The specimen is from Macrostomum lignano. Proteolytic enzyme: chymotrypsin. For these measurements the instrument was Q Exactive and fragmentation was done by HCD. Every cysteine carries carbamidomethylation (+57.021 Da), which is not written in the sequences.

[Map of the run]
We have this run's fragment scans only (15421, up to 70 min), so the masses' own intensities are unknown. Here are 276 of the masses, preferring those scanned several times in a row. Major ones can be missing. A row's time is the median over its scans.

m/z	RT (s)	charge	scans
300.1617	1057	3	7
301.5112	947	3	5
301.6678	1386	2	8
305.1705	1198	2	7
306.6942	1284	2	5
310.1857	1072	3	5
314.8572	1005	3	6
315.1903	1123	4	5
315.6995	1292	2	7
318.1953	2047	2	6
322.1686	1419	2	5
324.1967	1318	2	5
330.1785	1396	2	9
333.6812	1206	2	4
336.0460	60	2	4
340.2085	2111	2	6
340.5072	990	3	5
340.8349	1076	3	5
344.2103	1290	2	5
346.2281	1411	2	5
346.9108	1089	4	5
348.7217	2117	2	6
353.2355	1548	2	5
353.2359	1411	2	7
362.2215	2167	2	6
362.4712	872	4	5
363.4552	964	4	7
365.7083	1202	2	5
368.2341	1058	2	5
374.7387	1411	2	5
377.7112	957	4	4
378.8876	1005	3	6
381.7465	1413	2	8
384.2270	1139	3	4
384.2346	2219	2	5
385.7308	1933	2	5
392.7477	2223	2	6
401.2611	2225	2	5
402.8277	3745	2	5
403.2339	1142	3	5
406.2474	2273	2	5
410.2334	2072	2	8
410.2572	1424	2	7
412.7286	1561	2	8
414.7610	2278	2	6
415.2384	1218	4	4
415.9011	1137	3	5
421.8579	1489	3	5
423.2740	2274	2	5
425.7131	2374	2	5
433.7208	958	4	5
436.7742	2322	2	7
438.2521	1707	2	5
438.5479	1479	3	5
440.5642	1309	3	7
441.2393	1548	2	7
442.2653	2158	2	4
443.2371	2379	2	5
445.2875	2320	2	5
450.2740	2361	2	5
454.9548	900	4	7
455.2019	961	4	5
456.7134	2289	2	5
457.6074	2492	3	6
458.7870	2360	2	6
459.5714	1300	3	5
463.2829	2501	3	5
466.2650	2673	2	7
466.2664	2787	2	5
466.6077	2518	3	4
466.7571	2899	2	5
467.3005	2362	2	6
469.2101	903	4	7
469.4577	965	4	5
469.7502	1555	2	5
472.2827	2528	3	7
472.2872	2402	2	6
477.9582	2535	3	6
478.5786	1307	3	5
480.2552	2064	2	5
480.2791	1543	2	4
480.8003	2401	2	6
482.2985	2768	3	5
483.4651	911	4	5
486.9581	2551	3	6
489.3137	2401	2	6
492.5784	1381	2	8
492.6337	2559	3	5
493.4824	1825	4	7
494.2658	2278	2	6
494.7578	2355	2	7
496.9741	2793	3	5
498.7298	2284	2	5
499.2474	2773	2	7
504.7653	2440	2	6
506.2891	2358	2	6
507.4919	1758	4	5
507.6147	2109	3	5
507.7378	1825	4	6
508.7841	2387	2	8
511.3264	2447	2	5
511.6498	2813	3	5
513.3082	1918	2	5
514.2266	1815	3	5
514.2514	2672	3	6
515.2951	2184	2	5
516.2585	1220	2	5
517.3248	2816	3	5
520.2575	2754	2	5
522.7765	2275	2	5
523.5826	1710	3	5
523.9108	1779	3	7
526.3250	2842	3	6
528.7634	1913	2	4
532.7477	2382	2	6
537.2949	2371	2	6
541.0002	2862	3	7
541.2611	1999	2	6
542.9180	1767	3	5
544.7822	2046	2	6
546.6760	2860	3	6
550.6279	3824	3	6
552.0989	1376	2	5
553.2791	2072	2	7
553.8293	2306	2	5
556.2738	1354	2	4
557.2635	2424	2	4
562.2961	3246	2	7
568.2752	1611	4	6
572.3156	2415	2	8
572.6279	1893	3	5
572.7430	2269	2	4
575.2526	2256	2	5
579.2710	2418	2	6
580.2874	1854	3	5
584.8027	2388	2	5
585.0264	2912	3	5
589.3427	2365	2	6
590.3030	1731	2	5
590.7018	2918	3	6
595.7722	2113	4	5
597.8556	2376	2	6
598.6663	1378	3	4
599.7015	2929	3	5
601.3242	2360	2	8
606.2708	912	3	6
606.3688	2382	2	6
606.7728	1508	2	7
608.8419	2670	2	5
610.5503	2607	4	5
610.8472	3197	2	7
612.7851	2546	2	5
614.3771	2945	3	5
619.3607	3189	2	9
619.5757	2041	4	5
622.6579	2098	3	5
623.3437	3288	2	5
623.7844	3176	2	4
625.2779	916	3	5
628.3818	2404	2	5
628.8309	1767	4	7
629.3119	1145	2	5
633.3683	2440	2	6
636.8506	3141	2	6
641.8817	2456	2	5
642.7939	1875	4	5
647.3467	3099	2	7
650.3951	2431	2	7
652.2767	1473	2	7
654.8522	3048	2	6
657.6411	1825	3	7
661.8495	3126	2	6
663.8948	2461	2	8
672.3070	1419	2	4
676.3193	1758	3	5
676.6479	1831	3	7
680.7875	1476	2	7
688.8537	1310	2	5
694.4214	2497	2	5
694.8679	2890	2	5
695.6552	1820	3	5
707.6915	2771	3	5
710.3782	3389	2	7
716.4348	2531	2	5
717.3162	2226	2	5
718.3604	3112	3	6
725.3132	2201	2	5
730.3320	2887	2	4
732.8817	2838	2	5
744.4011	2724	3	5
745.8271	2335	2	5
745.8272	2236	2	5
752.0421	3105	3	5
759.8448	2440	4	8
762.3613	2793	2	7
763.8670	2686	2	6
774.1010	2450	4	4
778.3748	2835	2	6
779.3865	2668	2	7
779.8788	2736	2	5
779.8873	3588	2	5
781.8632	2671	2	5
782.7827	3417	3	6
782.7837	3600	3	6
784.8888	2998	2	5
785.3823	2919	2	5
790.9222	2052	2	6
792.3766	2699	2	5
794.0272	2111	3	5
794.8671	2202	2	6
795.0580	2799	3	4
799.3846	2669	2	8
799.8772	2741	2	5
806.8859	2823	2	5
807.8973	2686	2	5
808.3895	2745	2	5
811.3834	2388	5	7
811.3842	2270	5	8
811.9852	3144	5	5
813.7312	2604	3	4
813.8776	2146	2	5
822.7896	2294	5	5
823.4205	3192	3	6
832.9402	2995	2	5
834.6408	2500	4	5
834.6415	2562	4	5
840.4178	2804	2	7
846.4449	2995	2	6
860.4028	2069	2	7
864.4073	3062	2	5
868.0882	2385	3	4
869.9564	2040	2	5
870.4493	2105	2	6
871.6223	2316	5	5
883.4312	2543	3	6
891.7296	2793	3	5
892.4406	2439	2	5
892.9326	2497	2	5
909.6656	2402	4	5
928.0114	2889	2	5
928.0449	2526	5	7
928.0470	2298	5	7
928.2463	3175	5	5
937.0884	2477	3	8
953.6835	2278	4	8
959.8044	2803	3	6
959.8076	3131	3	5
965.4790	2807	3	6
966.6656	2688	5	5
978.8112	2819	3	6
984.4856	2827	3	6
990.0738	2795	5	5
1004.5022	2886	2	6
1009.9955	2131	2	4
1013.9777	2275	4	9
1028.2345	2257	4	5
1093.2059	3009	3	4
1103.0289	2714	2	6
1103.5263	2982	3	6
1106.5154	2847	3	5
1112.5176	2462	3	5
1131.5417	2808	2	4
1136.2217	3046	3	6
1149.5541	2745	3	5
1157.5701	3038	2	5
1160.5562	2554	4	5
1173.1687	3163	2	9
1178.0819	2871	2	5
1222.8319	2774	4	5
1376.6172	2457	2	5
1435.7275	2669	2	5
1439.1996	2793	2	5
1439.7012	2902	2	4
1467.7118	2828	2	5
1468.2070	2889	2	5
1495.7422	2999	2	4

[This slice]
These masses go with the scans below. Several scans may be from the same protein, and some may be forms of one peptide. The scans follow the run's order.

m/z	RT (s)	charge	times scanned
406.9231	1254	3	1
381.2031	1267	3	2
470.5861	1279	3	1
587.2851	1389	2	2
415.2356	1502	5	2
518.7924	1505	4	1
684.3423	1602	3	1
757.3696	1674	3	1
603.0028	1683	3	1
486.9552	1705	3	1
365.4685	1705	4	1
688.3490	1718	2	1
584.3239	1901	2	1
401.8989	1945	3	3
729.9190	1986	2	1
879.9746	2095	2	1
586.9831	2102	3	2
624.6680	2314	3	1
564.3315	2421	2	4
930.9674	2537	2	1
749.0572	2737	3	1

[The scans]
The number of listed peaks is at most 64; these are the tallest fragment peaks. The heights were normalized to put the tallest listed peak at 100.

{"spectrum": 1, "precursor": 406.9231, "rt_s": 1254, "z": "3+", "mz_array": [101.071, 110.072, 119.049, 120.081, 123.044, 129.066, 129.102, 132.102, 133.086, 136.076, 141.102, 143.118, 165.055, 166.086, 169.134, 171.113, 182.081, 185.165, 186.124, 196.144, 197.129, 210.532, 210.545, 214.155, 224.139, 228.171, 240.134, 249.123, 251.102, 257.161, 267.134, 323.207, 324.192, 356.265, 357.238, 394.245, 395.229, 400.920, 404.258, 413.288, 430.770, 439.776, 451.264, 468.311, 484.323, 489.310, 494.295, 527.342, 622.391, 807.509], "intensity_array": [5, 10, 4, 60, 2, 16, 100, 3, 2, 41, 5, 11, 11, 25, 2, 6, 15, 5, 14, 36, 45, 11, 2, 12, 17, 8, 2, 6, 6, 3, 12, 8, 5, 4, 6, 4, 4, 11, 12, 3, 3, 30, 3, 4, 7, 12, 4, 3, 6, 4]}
Peak annotations: 101.071 (a1), 120.081 (Imm-F), 166.086 (y1), 214.155 (a2), 224.139 (b2-H2O), 249.123 (y2-H2O), 257.161 (internal-AGK), 267.134 (y2), 323.207 (b3-H2O), 324.192 (b3-NH3), 356.265 (internal-KKV), 394.245 (b4-H2O), 395.229 (y3), 400.920 (precursor-H2O^3), 404.258 (y7^2), 413.288 (internal-GKKV), 430.770 (y8-H2O^2), 439.776 (y8^2), 451.264 (b5-H2O), 489.310 (y9^2), 494.295 (y4), 527.342 (b10^2), 622.391 (y5), 807.509 (y7)
Best candidate: QIVAGKKVKTF
Assignment confidence: high
Protein: VWFD domain-containing protein (BOX15_Mlig008746g5, A0A267G4B8)

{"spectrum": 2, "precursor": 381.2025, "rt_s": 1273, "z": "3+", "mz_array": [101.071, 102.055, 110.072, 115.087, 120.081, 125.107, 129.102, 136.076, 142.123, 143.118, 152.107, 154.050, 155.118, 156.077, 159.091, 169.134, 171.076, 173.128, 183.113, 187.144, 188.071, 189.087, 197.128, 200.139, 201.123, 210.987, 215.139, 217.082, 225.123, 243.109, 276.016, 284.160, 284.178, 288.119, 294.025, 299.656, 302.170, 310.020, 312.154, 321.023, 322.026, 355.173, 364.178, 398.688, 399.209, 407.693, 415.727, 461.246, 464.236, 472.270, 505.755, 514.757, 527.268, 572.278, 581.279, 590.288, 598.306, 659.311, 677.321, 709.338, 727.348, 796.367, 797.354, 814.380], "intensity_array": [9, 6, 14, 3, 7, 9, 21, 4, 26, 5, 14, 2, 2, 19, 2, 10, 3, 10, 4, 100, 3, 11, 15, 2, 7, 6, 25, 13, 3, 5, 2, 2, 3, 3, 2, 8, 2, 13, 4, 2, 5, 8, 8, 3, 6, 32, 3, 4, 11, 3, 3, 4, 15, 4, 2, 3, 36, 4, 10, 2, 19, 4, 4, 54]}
Peak annotations: 101.071 (Imm-Q), 102.055 (Imm-E), 110.072 (Imm-H), 156.077 (y1), 173.128 (internal-LS-CO), 183.113 (internal-LS-H2O), 187.144 (a2), 189.087 (internal-SE-CO), 197.128 (b2-H2O), 201.123 (internal-LS), 215.139 (b2), 217.082 (internal-SE), 243.109 (y2), 284.160 (internal-TLS-H2O), 288.119 (internal-SEA), 299.656 (y5^2), 302.170 (internal-TLS), 355.173 (y6-H2O^2), 364.178 (y6^2), 398.688 (y7-H2O^2), 399.209 (y3), 407.693 (y7^2), 464.236 (y8^2), 505.755 (y9-H2O^2), 514.757 (y9^2), 527.268 (y4), 581.279 (y5-NH3), 598.306 (y5), 709.338 (y6-H2O), 727.348 (y6), 796.367 (y7-H2O), 797.354 (y7-NH3), 814.380 (y7)
Best candidate: LTLSEAQRSH
Assignment confidence: high
Protein: VWFD domain-containing protein (BOX15_Mlig008746g5, A0A267G4B8)

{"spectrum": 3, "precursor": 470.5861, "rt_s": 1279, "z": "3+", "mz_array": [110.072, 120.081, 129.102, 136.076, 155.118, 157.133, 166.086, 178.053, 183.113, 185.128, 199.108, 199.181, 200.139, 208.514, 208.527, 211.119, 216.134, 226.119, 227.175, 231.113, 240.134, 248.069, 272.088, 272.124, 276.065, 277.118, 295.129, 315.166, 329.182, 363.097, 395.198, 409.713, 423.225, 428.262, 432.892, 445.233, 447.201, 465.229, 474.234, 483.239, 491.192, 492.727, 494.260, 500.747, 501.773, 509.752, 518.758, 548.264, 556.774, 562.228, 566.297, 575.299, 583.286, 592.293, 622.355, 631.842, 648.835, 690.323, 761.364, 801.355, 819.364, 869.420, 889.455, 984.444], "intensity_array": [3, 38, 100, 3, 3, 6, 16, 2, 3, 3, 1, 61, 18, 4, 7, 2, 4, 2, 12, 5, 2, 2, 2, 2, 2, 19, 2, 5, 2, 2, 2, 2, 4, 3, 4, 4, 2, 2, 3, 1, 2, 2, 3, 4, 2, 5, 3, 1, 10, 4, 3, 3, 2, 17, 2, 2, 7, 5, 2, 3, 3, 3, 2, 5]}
Peak annotations: 120.081 (Imm-F), 157.133 (internal-LA-CO), 166.086 (y1), 185.128 (internal-LA), 199.181 (a2), 200.139 (internal-AK), 216.134 (internal-SK), 227.175 (b2), 248.069 (internal-CS), 276.065 (internal-DC), 277.118 (y2-H2O), 295.129 (y2), 315.166 (internal-AKD), 329.182 (internal-AKE), 363.097 (internal-DCS), 395.198 (y10^3), 423.225 (y3), 432.892 (y11^3), 447.201 (internal-CSKA), 491.192 (internal-KDCS), 492.727 (y8^2), 494.260 (y4), 548.264 (y9-NH3^2), 556.774 (y9^2), 583.286 (y10-H2O^2), 592.293 (y10^2), 622.355 (y5), 648.835 (y11^2), 869.420 (y7), 984.444 (y8)
Best candidate: LLAKDCSKAKEF
Assignment confidence: high
Protein: VWFD domain-containing protein (BOX15_Mlig008746g5, A0A267G4B8)

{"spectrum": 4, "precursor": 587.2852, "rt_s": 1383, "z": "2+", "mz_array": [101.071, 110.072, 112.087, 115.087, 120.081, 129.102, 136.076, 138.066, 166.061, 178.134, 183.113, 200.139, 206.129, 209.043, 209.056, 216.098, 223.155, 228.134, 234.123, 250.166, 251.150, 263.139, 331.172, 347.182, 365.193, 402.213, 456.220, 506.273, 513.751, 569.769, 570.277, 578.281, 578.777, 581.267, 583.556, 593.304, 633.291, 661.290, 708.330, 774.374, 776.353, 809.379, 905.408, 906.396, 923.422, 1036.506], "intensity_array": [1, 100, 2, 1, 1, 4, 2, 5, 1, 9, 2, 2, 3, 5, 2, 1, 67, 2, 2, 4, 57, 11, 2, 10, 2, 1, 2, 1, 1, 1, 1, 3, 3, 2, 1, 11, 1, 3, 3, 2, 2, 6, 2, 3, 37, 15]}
Peak annotations: 110.072 (Imm-H), 112.087 (Imm-R-NH3), 120.081 (Imm-F), 200.139 (internal-LN-CO), 216.098 (internal-NT), 223.155 (a2), 228.134 (internal-LN), 251.150 (b2), 263.139 (y2), 331.172 (internal-SSR), 347.182 (b3-H2O), 365.193 (b3), 402.213 (y3-NH3), 456.220 (b8^2), 506.273 (y4), 578.281 (precursor-H2O^2), 578.777 (precursor-NH3^2), 581.267 (b5), 593.304 (y5), 708.330 (y6), 809.379 (y7), 905.408 (y8-H2O), 906.396 (y8-NH3), 923.422 (y8), 1036.506 (y9)
Best candidate: HLNTDSSRPF
Assignment confidence: high
Protein: VWFD domain-containing protein (BOX15_Mlig008746g5, A0A267G4B8)

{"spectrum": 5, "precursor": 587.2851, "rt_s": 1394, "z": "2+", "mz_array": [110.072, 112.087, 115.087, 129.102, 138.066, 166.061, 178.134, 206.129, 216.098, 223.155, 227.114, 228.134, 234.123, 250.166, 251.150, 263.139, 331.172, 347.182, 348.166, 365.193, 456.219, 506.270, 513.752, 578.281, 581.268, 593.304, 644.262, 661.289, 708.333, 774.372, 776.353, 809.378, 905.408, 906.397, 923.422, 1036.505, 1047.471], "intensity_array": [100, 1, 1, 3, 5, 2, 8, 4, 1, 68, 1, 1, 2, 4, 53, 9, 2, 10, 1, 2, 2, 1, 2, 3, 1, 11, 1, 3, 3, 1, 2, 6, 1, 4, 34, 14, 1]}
Same precursor as scan 4 and at about the same time. The peaks in common include that scan's b8^2, y2, y4, y5, y6, y7, y8 and y9.
Peak annotations: 110.072 (Imm-H), 112.087 (Imm-R-NH3), 216.098 (internal-NT), 223.155 (a2), 228.134 (internal-LN), 251.150 (b2), 263.139 (y2), 331.172 (internal-SSR), 347.182 (b3-H2O), 348.166 (b3-NH3), 365.193 (b3), 456.219 (b8^2), 506.270 (y4), 578.281 (precursor-H2O^2), 581.268 (b5), 593.304 (y5), 708.333 (y6), 809.378 (y7), 905.408 (y8-H2O), 906.397 (y8-NH3), 923.422 (y8), 1036.505 (y9)
Best candidate: HLNTDSSRPF
Assignment confidence: high
Protein: VWFD domain-containing protein (BOX15_Mlig008746g5, A0A267G4B8)

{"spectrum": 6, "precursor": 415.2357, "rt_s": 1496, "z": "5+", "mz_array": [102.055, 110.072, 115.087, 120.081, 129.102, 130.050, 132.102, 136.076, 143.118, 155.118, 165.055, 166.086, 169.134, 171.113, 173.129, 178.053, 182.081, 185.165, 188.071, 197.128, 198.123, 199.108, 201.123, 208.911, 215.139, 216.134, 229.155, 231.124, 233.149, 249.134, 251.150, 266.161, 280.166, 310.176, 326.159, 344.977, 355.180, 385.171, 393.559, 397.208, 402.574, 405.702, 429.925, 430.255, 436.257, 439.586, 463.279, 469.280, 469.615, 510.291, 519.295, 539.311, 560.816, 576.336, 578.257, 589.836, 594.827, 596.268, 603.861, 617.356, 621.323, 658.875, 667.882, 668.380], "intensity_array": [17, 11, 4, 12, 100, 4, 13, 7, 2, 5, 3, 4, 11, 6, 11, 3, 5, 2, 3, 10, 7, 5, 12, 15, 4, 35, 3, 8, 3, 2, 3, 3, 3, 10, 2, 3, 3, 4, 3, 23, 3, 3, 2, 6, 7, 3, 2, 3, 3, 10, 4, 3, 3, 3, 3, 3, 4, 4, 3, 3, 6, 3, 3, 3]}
Peak annotations: 102.055 (Imm-E), 110.072 (Imm-H), 136.076 (Imm-Y), 182.081 (y1), 199.108 (y3^2), 249.134 (b2-NH3), 266.161 (b2), 310.176 (y2), 397.208 (y3), 510.291 (y4), 519.295 (b9^2), 617.356 (b11^2), 621.323 (y5-H2O), 658.875 (b12-H2O^2), 667.882 (b12^2), 668.380 (b12^2 iso1)
Best candidate: KHTVRAEKSPVTVEISKY
Assignment confidence: fairly high
Protein: VWFD domain-containing protein (BOX15_Mlig008746g5, A0A267G4B8)

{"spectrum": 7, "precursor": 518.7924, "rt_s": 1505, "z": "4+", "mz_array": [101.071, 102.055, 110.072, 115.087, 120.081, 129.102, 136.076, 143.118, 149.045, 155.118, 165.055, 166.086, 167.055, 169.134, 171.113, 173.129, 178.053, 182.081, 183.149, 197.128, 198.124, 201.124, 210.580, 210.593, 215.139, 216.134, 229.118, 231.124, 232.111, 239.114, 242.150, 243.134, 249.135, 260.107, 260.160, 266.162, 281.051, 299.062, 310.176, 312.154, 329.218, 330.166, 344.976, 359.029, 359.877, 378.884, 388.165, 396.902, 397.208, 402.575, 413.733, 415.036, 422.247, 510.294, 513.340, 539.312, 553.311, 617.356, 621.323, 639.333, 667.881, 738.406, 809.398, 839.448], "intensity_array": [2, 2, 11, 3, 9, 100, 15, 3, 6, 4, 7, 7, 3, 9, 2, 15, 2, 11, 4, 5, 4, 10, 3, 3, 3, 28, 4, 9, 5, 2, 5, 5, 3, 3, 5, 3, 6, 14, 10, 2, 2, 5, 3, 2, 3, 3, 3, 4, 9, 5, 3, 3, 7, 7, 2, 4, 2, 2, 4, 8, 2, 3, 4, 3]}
The same neutral mass as scan 6, at another charge and at about the same time. Recurring here: that scan's b2, b11^2, b12^2, y1, y2, y3 and y4.
Peak annotations: 102.055 (Imm-E), 110.072 (Imm-H), 136.076 (Imm-Y), 182.081 (y1), 249.135 (b2-NH3), 266.162 (b2), 310.176 (y2), 312.154 (internal-TVE-H2O), 329.218 (internal-ISK), 330.166 (internal-TVE), 378.884 (b10^3), 397.208 (y3), 510.294 (y4), 617.356 (b11^2), 621.323 (y5-H2O), 639.333 (y5), 667.881 (b12^2), 738.406 (y6), 839.448 (y7)
Best candidate: KHTVRAEKSPVTVEISKY
Assignment confidence: high
Protein: VWFD domain-containing protein (BOX15_Mlig008746g5, A0A267G4B8)

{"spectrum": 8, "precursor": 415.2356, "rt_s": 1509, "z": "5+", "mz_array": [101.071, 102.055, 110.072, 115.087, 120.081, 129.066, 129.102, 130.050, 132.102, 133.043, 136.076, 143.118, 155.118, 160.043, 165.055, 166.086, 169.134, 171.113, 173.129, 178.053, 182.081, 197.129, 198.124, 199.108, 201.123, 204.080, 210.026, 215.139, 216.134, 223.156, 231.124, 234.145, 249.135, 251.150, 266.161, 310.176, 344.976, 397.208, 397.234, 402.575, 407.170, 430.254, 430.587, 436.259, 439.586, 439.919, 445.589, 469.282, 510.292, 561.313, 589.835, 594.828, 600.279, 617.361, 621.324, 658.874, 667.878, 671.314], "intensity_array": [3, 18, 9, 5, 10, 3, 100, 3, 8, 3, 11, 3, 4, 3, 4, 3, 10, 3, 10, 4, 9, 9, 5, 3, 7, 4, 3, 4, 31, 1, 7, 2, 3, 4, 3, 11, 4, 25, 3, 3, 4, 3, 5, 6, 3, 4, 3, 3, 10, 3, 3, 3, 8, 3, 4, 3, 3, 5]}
Same precursor as scan 6 and at about the same time. Shared peaks include scan 6's b2, b11^2, b12^2, y1, y2, y3, y3^2 and y4.
Peak annotations: 102.055 (Imm-E), 110.072 (Imm-H), 136.076 (Imm-Y), 182.081 (y1), 199.108 (y3^2), 249.135 (b2-NH3), 266.161 (b2), 310.176 (y2), 397.208 (y3), 445.589 (b12^3), 510.292 (y4), 617.361 (b11^2), 621.324 (y5-H2O), 658.874 (b12-H2O^2), 667.878 (b12^2)
Best candidate: KHTVRAEKSPVTVEISKY
Assignment confidence: fairly high
Protein: VWFD domain-containing protein (BOX15_Mlig008746g5, A0A267G4B8)

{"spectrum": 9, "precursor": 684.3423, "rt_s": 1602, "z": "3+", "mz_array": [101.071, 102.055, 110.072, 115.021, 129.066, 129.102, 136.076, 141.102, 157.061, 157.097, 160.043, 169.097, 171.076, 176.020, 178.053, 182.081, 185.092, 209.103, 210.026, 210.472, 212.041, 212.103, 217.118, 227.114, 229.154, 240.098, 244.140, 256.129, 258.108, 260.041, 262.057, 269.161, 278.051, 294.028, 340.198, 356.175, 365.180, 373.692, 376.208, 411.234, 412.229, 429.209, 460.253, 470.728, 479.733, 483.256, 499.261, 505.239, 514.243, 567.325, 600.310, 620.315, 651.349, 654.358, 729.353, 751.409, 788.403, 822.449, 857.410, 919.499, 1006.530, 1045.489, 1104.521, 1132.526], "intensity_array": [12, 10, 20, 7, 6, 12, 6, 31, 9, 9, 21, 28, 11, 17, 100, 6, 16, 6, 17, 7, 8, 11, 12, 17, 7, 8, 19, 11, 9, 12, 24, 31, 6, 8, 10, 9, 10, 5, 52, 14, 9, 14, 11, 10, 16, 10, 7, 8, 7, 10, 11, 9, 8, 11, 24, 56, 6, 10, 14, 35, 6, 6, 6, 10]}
Peak annotations: 101.071 (Imm-Q), 102.055 (Imm-E), 110.072 (Imm-H), 129.102 (internal-GV-CO), 141.102 (internal-PA-CO), 157.097 (internal-GV), 169.097 (internal-PA), 185.092 (internal-SP), 209.103 (internal-AH), 227.114 (b2-NH3), 240.098 (internal-EQ-H2O), 244.140 (b2), 256.129 (internal-PAS), 258.108 (internal-EQ), 269.161 (y2), 340.198 (y3), 356.175 (b7-H2O^2), 365.180 (b7^2), 376.208 (y8^2), 411.234 (y4), 412.229 (b4), 429.209 (b8^2), 460.253 (y10^2), 470.728 (b9-H2O^2), 479.733 (b9^2), 483.256 (internal-PSGVAA), 499.261 (b5), 514.243 (b10-H2O^2), 567.325 (y6), 600.310 (b6), 654.358 (y7), 729.353 (b7), 751.409 (y8), 822.449 (y9), 857.410 (b8), 919.499 (y10), 1006.530 (y11), 1045.489 (b10), 1104.521 (a11), 1132.526 (b11)
Best candidate: SRPASTEQTSSPAPSGVAAHL
Assignment confidence: high
Protein: VWFD domain-containing protein (BOX15_Mlig008746g5, A0A267G4B8)

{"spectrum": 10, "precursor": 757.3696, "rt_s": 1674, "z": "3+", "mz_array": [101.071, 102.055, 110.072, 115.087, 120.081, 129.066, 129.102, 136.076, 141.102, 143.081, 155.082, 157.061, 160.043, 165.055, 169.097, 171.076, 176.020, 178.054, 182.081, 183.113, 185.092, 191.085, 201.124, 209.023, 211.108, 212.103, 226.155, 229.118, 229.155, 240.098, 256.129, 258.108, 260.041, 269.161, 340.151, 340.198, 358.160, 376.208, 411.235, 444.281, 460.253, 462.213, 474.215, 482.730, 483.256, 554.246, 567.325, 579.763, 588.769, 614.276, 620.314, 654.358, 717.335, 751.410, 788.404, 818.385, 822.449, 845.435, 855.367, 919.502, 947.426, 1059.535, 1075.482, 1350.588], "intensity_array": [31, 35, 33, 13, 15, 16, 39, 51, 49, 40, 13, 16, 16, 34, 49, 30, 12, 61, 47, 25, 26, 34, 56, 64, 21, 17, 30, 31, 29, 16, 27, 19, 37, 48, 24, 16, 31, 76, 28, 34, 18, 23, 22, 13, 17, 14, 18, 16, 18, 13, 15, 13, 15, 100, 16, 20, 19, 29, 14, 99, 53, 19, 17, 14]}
Peak annotations: 101.071 (Imm-Q), 102.055 (Imm-E), 110.072 (Imm-H), 191.085 (a2), 256.129 (internal-PAS), 269.161 (y2), 340.198 (y3), 376.208 (y8^2), 411.235 (y4), 460.253 (y10^2), 462.213 (b4), 474.215 (b9^2), 483.256 (internal-PSGVAA), 567.325 (y6), 579.763 (b11-H2O^2), 588.769 (b11^2), 614.276 (internal-PASTEQ), 654.358 (y7), 717.335 (b7), 751.410 (y8), 818.385 (b8), 822.449 (y9), 919.502 (y10), 947.426 (b9), 1075.482 (b10), 1350.588 (b13)
Best candidate: SMSRPASTEQTSSPAPSGVAAHL with an M+1 precursor
Assignment confidence: high
Protein: VWFD domain-containing protein (BOX15_Mlig008746g5, A0A267G4B8)

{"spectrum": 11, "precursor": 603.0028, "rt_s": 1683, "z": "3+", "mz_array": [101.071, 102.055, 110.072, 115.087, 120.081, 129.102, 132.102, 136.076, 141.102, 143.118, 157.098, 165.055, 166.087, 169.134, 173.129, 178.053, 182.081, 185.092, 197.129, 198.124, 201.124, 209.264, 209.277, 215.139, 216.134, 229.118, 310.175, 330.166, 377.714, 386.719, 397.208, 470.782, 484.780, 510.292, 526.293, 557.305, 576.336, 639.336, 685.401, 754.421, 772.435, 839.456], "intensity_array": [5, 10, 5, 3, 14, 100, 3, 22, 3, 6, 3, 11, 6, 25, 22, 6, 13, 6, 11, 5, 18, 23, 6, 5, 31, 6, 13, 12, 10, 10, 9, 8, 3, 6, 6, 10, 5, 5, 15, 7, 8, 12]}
Relative to scan 7, the neutral mass is about 265.15 Da lighter. Recurring here: that scan's y1, y2, y3, y4, y5 and y7. Moved by the same mass, divided by the ion's charge: that scan's b11^2 to 484.780 (b9^2 here).
Peak annotations: 102.055 (Imm-E), 136.076 (Imm-Y), 173.129 (a2), 182.081 (y1), 201.124 (b2), 310.175 (y2), 330.166 (internal-TVE), 377.714 (b7-H2O^2), 386.719 (b7^2), 397.208 (y3), 484.780 (b9^2), 510.292 (y4), 557.305 (b5), 639.336 (y5), 685.401 (b6), 754.421 (b7-H2O), 772.435 (b7), 839.456 (y7)
Best candidate: TVRAEKSPVTVEISKY
Assignment confidence: high
Protein: VWFD domain-containing protein (BOX15_Mlig008746g5, A0A267G4B8)

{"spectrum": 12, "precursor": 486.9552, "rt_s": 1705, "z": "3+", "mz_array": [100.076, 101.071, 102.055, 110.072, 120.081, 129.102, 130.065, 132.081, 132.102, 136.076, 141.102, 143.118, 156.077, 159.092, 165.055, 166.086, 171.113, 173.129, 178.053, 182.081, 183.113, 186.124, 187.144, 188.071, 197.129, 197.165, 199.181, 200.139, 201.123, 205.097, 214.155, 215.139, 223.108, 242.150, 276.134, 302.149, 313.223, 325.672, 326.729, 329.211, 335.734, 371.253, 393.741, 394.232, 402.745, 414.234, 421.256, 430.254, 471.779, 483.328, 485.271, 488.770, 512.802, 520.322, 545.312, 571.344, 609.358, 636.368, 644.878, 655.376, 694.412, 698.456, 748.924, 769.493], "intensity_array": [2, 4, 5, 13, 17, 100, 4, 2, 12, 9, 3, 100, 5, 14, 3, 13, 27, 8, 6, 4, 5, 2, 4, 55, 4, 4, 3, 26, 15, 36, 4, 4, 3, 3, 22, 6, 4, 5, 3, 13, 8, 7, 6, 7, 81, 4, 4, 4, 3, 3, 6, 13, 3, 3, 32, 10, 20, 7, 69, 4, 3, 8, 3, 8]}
Peak annotations: 101.071 (Imm-Q), 120.081 (Imm-F), 143.118 (a2), 166.086 (y1), 171.113 (b2), 200.139 (internal-AK), 214.155 (a3), 242.150 (b3), 313.223 (internal-AKI), 394.232 (y6-NH3^2), 402.745 (y6^2), 414.234 (internal-KIGD), 421.256 (y3), 430.254 (y11^3), 483.328 (b5), 488.770 (y8^2), 520.322 (y4), 545.312 (y9^2), 609.358 (y10^2), 636.368 (y11-NH3^2), 644.878 (y11^2), 655.376 (b7), 694.412 (y12^2)
Best candidate: AVAKIGDQRVRVF
Assignment confidence: high
Protein: VWFD domain-containing protein (BOX15_Mlig008746g5, A0A267G4B8)

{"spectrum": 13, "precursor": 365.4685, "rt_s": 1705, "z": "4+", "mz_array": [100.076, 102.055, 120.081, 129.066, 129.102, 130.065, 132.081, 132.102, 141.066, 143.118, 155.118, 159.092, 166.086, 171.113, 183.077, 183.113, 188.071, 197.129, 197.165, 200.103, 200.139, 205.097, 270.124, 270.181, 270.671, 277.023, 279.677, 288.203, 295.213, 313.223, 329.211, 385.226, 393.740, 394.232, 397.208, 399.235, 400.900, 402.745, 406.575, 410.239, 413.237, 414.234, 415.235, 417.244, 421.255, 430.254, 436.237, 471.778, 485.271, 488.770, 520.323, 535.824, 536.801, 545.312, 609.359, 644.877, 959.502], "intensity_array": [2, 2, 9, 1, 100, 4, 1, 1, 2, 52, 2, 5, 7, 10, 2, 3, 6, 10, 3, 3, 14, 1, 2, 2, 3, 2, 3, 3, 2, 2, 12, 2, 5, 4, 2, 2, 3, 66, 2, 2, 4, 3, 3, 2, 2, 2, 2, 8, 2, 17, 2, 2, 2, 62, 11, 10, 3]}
Same neutral mass as scan 12, in a different charge state and at about the same time. The peaks in common include scan 12's y3, y4, y6^2, y8^2, y9^2, y10^2, y11^2 and y11^3.
Peak annotations: 120.081 (Imm-F), 143.118 (a2), 166.086 (y1), 171.113 (b2), 200.139 (internal-AK), 313.223 (internal-AKI), 394.232 (y6-NH3^2), 402.745 (y6^2), 406.575 (y10^3), 414.234 (internal-KIGD), 421.255 (y3), 430.254 (y11^3), 488.770 (y8^2), 520.323 (y4), 536.801 (y9-NH3^2), 545.312 (y9^2), 609.359 (y10^2), 644.877 (y11^2), 959.502 (y8-NH3)
Best candidate: AVAKIGDQRVRVF
Assignment confidence: high
Protein: VWFD domain-containing protein (BOX15_Mlig008746g5, A0A267G4B8)

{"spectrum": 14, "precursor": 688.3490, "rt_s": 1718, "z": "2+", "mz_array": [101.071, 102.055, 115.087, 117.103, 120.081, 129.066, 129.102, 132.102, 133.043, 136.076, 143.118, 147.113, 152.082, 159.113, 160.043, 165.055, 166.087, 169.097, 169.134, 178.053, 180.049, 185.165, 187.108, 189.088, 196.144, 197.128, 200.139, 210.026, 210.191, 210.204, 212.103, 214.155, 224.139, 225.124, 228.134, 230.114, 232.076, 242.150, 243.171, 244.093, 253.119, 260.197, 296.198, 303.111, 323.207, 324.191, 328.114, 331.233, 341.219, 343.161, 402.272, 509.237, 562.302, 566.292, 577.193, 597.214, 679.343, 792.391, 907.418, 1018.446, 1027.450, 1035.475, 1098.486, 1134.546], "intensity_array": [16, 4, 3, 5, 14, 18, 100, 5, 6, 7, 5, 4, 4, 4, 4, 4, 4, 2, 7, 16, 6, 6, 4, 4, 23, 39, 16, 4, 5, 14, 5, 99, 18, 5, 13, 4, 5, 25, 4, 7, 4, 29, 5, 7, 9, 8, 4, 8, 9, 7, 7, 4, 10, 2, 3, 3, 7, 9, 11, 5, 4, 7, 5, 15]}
Peak annotations: 101.071 (a1), 102.055 (Imm-E), 132.102 (y1), 133.043 (Imm-C(cam)), 200.139 (internal-AK), 214.155 (a2), 224.139 (b2-H2O), 225.124 (b2-NH3), 228.134 (internal-VQ), 232.076 (internal-CA), 242.150 (b2), 243.171 (y2-NH3), 244.093 (internal-QD), 260.197 (y2), 303.111 (internal-CAA), 323.207 (b3-H2O), 324.191 (b3-NH3), 331.233 (y3), 341.219 (b3), 343.161 (internal-VQD), 402.272 (y4), 509.237 (y9-H2O^2), 562.302 (y5), 566.292 (b5-H2O), 679.343 (precursor-H2O^2), 792.391 (y7), 907.418 (y8), 1018.446 (y9-NH3), 1027.450 (b9-H2O), 1035.475 (y9), 1098.486 (b10-H2O), 1134.546 (y10)
Best candidate: QIVQDTECAAKL
Assignment confidence: high
Protein: VWFD domain-containing protein (BOX15_Mlig008746g5, A0A267G4B8)

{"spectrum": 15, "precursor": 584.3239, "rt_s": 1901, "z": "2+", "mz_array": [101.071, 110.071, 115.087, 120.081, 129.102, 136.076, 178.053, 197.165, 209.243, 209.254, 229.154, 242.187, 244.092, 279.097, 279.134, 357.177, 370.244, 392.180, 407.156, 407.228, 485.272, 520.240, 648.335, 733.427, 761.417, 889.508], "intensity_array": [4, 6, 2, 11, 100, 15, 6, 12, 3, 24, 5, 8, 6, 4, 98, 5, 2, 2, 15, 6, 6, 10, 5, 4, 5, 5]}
Peak annotations: 101.071 (Imm-Q), 136.076 (Imm-Y), 242.187 (b2), 244.092 (internal-QD), 279.097 (internal-DY), 279.134 (y2), 357.177 (internal-IQD), 370.244 (b3), 392.180 (internal-DYL), 407.156 (internal-QDY), 407.228 (y3), 485.272 (b4), 520.240 (internal-IQDY), 648.335 (b5), 733.427 (a6), 761.417 (b6), 889.508 (b7)
Best candidate: KIQDYLKPY
Assignment confidence: high
Protein: VWFD domain-containing protein (BOX15_Mlig008746g5, A0A267G4B8)

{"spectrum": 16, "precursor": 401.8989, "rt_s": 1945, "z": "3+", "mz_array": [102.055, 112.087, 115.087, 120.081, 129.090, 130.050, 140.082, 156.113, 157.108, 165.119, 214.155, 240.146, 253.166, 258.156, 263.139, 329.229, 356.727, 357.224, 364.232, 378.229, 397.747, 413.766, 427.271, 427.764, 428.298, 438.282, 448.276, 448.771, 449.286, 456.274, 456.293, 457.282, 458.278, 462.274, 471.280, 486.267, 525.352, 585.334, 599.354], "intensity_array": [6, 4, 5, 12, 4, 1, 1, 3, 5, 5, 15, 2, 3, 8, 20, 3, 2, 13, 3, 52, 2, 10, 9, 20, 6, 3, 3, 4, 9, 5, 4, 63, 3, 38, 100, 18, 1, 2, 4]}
Peak annotations: 102.055 (Imm-E), 112.087 (Imm-R-NH3), 120.081 (Imm-F), 240.146 (b2-H2O), 258.156 (b2), 263.139 (y2), 329.229 (a3), 357.224 (b3), 378.229 (b6^2), 427.764 (b7^2), 456.293 (internal-IRVS), 462.274 (b8-H2O^2), 471.280 (b8^2), 486.267 (b4), 599.354 (b5)
Best candidate: RTVEIRVSPF
Assignment confidence: high
Protein: VWFD domain-containing protein (BOX15_Mlig008746g5, A0A267G4B8)

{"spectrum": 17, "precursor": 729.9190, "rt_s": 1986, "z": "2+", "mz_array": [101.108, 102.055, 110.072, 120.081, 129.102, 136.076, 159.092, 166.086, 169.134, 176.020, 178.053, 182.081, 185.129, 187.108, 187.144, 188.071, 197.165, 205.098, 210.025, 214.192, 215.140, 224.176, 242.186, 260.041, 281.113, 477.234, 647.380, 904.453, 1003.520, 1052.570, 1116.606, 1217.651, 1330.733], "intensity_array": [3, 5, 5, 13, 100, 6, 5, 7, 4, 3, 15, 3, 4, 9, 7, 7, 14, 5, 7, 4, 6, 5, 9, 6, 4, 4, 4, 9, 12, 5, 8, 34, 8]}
Peak annotations: 101.108 (a1), 120.081 (Imm-F), 166.086 (y1), 214.192 (a2), 224.176 (b2-H2O), 242.186 (b2), 281.113 (y2), 477.234 (y4), 647.380 (b12^2), 904.453 (y8), 1003.520 (y9), 1116.606 (y10), 1217.651 (y11), 1330.733 (y12)
Best candidate: KITIVSRPSPVDF
Assignment confidence: high
Protein: VWFD domain-containing protein (BOX15_Mlig008746g5, A0A267G4B8)

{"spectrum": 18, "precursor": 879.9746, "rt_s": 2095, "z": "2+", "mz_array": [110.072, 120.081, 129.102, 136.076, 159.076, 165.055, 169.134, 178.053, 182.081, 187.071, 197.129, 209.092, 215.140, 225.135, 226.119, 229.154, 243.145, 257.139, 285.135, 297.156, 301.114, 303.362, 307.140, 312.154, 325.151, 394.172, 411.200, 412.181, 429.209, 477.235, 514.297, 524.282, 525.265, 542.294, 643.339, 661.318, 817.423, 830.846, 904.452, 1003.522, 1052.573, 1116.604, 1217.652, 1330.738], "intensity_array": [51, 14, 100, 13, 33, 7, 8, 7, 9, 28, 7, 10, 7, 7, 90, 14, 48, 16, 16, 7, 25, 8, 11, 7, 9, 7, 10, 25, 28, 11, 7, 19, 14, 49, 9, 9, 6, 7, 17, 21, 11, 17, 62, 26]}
Compared with scan 17, the neutral mass is about 300.11 Da heavier. Shared peaks include scan 17's y4, y8, y9, y10, y11 and y12. Moved by the same mass: scan 17's b2 to 542.294 (b5 here).
Peak annotations: 120.081 (Imm-F), 159.076 (a2), 169.134 (internal-PV-CO), 187.071 (b2), 197.129 (internal-PV), 215.140 (internal-IT), 243.145 (internal-NK), 301.114 (b3), 312.154 (internal-PVD), 411.200 (b4-H2O), 412.181 (b4-NH3), 429.209 (b4), 477.235 (y4), 514.297 (a5), 524.282 (b5-H2O), 525.265 (b5-NH3), 542.294 (b5), 643.339 (b6), 661.318 (y6), 817.423 (y7), 904.452 (y8), 1003.522 (y9), 1116.604 (y10), 1217.652 (y11), 1330.738 (y12)
Best candidate: DANKITIVSRPSPVDF
Assignment confidence: high
Protein: VWFD domain-containing protein (BOX15_Mlig008746g5, A0A267G4B8)

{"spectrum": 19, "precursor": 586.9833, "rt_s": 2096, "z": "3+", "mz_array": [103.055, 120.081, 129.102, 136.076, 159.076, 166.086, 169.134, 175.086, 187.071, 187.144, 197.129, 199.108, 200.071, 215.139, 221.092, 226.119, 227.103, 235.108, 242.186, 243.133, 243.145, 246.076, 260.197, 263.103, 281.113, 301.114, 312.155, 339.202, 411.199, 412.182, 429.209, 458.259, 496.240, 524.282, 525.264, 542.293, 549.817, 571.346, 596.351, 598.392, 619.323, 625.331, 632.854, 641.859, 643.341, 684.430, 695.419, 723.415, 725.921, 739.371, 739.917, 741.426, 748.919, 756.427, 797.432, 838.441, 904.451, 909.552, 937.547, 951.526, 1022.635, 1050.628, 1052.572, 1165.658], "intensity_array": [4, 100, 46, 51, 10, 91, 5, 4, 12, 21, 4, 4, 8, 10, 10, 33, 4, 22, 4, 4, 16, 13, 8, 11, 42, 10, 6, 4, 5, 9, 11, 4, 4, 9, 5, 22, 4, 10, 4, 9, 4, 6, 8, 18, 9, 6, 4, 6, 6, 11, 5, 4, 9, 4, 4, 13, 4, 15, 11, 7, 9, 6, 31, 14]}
The same neutral mass as scan 18, at another charge and at about the same time. The peaks in common include that scan's b2, b3, b4, b5, b6 and y8.
Peak annotations: 120.081 (Imm-F), 159.076 (a2), 166.086 (y1), 169.134 (internal-PV-CO), 187.071 (b2), 187.144 (internal-IT-CO), 197.129 (internal-PV), 215.139 (internal-IT), 242.186 (internal-KI), 243.145 (internal-NK), 263.103 (y2-H2O), 281.113 (y2), 301.114 (b3), 312.155 (internal-PVD), 411.199 (b4-H2O), 412.182 (b4-NH3), 429.209 (b4), 496.240 (internal-PSPVD), 524.282 (b5-H2O), 525.264 (b5-NH3), 542.293 (b5), 549.817 (b10^2), 625.331 (b6-H2O), 632.854 (b12-H2O^2), 641.859 (b12^2), 643.341 (b6), 739.917 (b14^2), 756.427 (b7), 797.432 (b15^2), 904.451 (y8)
Best candidate: DANKITIVSRPSPVDF
Assignment confidence: high
Protein: VWFD domain-containing protein (BOX15_Mlig008746g5, A0A267G4B8)

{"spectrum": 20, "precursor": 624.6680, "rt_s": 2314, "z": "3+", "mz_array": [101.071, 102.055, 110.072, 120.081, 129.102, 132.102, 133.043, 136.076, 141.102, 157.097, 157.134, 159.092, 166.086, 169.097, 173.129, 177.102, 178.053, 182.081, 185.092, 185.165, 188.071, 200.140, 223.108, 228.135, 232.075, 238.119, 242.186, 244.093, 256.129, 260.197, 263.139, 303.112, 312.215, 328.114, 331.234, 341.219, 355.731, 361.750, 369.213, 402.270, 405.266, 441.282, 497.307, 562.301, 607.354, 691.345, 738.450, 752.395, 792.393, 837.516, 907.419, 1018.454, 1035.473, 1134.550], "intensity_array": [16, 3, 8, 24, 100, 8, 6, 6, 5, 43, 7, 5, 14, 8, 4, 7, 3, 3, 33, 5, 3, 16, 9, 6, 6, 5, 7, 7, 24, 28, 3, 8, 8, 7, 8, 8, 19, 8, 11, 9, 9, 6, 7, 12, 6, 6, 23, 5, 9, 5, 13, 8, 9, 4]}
Against scan 14, this peptide measures about 496.30 Da heavier. The peaks in common include that scan's y2, y3, y4, y5, y7, y8, y9 and y10. Shifted by that mass: scan 14's b2 to 738.450 (b7 here), b3 to 837.516 (b8 here).
Peak annotations: 101.071 (Imm-Q), 102.055 (Imm-E), 132.102 (y1), 133.043 (Imm-C(cam)), 141.102 (internal-PA-CO), 157.097 (a2), 169.097 (internal-PA), 185.092 (b2), 200.140 (internal-AK), 228.135 (a3), 232.075 (internal-CA), 238.119 (b3-H2O), 242.186 (y2-H2O), 244.093 (internal-QD), 256.129 (b3), 260.197 (y2), 303.112 (internal-CAA), 331.234 (y3), 341.219 (a4), 369.213 (b4), 402.270 (y4), 441.282 (internal-ALKQ), 497.307 (b5), 562.301 (y5), 607.354 (b6-H2O), 691.345 (y6), 738.450 (b7), 752.395 (y13^2), 792.393 (y7), 837.516 (b8), 907.419 (y8), 1018.454 (y9-NH3), 1035.473 (y9), 1134.550 (y10)
Best candidate: SPALKQIVQDTECAAKL
Assignment confidence: high
Protein: VWFD domain-containing protein (BOX15_Mlig008746g5, A0A267G4B8)

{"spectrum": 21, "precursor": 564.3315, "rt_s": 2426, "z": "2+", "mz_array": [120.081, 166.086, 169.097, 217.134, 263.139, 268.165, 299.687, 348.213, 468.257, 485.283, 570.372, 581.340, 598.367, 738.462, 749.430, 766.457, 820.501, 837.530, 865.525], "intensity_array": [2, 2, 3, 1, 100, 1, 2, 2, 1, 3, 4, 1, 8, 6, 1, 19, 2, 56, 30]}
Peak annotations: 120.081 (Imm-F), 166.086 (y1), 169.097 (internal-PA), 263.139 (y2), 268.165 (internal-PAV), 299.687 (b5^2), 348.213 (b6^2), 468.257 (b4-NH3), 485.283 (b4), 570.372 (a5), 581.340 (b5-NH3), 598.367 (b5), 738.462 (a7), 749.430 (b7-NH3), 766.457 (b7), 837.530 (a8), 865.525 (b8)
Best candidate: RSIQLPAVPF
Assignment confidence: high
Protein: VWFD domain-containing protein (BOX15_Mlig008746g5, A0A267G4B8)

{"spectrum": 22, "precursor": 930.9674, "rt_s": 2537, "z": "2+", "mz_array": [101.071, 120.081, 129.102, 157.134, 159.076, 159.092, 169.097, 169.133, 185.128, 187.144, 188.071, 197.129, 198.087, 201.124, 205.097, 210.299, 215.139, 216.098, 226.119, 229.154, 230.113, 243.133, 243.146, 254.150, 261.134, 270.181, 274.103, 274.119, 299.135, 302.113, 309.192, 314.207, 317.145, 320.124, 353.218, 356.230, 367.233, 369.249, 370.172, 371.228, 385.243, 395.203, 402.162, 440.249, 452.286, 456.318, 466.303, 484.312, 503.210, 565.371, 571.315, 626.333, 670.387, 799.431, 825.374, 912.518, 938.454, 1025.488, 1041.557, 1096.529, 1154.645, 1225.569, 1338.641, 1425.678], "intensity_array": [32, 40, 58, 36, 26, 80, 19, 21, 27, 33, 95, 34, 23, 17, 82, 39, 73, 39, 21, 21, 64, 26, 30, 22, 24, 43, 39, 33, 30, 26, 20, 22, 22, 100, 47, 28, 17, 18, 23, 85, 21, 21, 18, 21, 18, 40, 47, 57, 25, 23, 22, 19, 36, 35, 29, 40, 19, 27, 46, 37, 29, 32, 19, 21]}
Peak annotations: 101.071 (Imm-Q), 159.092 (Imm-W), 205.097 (y1), 226.119 (b2-NH3), 243.146 (b2), 274.103 (internal-SAD), 299.135 (internal-TQS-H2O), 302.113 (y2-H2O), 317.145 (internal-TQS), 320.124 (y2), 356.230 (b3), 402.162 (internal-QSAD), 571.315 (b5), 670.387 (b6), 799.431 (b7), 912.518 (b8), 1041.557 (b9), 1154.645 (b10)
Best candidate: NKLSQVEIEITQSADW
Assignment confidence: high
Protein: VWFD domain-containing protein (BOX15_Mlig008746g5, A0A267G4B8)

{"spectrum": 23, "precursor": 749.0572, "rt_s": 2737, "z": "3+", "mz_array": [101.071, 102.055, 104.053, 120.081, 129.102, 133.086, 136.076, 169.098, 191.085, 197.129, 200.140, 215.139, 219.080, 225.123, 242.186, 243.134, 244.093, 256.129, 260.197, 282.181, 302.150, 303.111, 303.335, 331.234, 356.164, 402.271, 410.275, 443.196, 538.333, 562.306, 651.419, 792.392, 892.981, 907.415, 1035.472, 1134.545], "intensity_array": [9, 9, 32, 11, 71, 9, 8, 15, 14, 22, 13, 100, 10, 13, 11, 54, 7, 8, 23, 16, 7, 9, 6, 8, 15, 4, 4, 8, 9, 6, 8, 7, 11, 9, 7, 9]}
Compared with scan 20, this peptide measures about 373.17 Da heavier. The peaks in common include scan 20's y2, y3, y4, y5, y7, y8, y9 and y10.
Peak annotations: 101.071 (Imm-Q), 102.055 (a1), 104.053 (Imm-M), 169.098 (internal-PA), 191.085 (internal-MS-CO), 200.140 (internal-AK), 215.139 (a2), 219.080 (internal-MS), 225.123 (b2-H2O), 242.186 (y2-H2O), 243.134 (b2), 244.093 (internal-QD), 256.129 (internal-SPA), 260.197 (y2), 282.181 (internal-PAL), 303.111 (internal-CAA), 331.234 (y3), 356.164 (b3-H2O), 402.271 (y4), 410.275 (internal-PALK), 443.196 (b4-H2O), 538.333 (internal-PALKQ), 562.306 (y5), 651.419 (internal-PALKQI), 792.392 (y7), 892.981 (y16^2), 907.415 (y8), 1035.472 (y9), 1134.545 (y10)
Best candidate: ELMSPALKQIVQDTECAAKL
Assignment confidence: high
Protein: VWFD domain-containing protein (BOX15_Mlig008746g5, A0A267G4B8)

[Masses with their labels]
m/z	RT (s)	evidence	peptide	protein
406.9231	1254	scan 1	QIVAGKKVKTF	VWFD domain-containing protein (A0A267G4B8)
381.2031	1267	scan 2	LTLSEAQRSH	VWFD domain-containing protein (A0A267G4B8)
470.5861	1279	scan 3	LLAKDCSKAKEF	VWFD domain-containing protein (A0A267G4B8)
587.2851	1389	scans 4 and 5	HLNTDSSRPF	VWFD domain-containing protein (A0A267G4B8)
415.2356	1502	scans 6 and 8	KHTVRAEKSPVTVEISKY	VWFD domain-containing protein (A0A267G4B8)
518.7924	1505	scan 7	KHTVRAEKSPVTVEISKY	VWFD domain-containing protein (A0A267G4B8)
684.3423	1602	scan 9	SRPASTEQTSSPAPSGVAAHL	VWFD domain-containing protein (A0A267G4B8)
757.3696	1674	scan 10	SMSRPASTEQTSSPAPSGVAAHL with an M+1 precursor	VWFD domain-containing protein (A0A267G4B8)
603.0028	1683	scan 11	TVRAEKSPVTVEISKY	VWFD domain-containing protein (A0A267G4B8)
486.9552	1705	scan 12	AVAKIGDQRVRVF	VWFD domain-containing protein (A0A267G4B8)
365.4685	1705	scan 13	AVAKIGDQRVRVF	VWFD domain-containing protein (A0A267G4B8)
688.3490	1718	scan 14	QIVQDTECAAKL	VWFD domain-containing protein (A0A267G4B8)
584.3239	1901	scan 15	KIQDYLKPY	VWFD domain-containing protein (A0A267G4B8)
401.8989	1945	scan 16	RTVEIRVSPF	VWFD domain-containing protein (A0A267G4B8)
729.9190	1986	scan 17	KITIVSRPSPVDF	VWFD domain-containing protein (A0A267G4B8)
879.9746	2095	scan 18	DANKITIVSRPSPVDF	VWFD domain-containing protein (A0A267G4B8)
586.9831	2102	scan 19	DANKITIVSRPSPVDF	VWFD domain-containing protein (A0A267G4B8)
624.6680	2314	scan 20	SPALKQIVQDTECAAKL	VWFD domain-containing protein (A0A267G4B8)
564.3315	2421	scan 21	RSIQLPAVPF	VWFD domain-containing protein (A0A267G4B8)
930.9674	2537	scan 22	NKLSQVEIEITQSADW	VWFD domain-containing protein (A0A267G4B8)
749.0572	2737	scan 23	ELMSPALKQIVQDTECAAKL	VWFD domain-containing protein (A0A267G4B8)

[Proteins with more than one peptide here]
- Scans 1, 2, 3, 4, 5, 6, 7, 8, 9, 10, 11, 12, 13, 14, 15, 16, 17, 18, 19, 20, 21, 22 and 23: 18 peptides of VWFD domain-containing protein (BOX15_Mlig008746g5, A0A267G4B8). These scans cover residues 1375-1390, 1406-1440, 1457-1466, 1522-1533, 1549-1558, 1596-1613, 1640-1649, 1733-1743, 1749-1781 and 1802-1824 of its 2152 residues.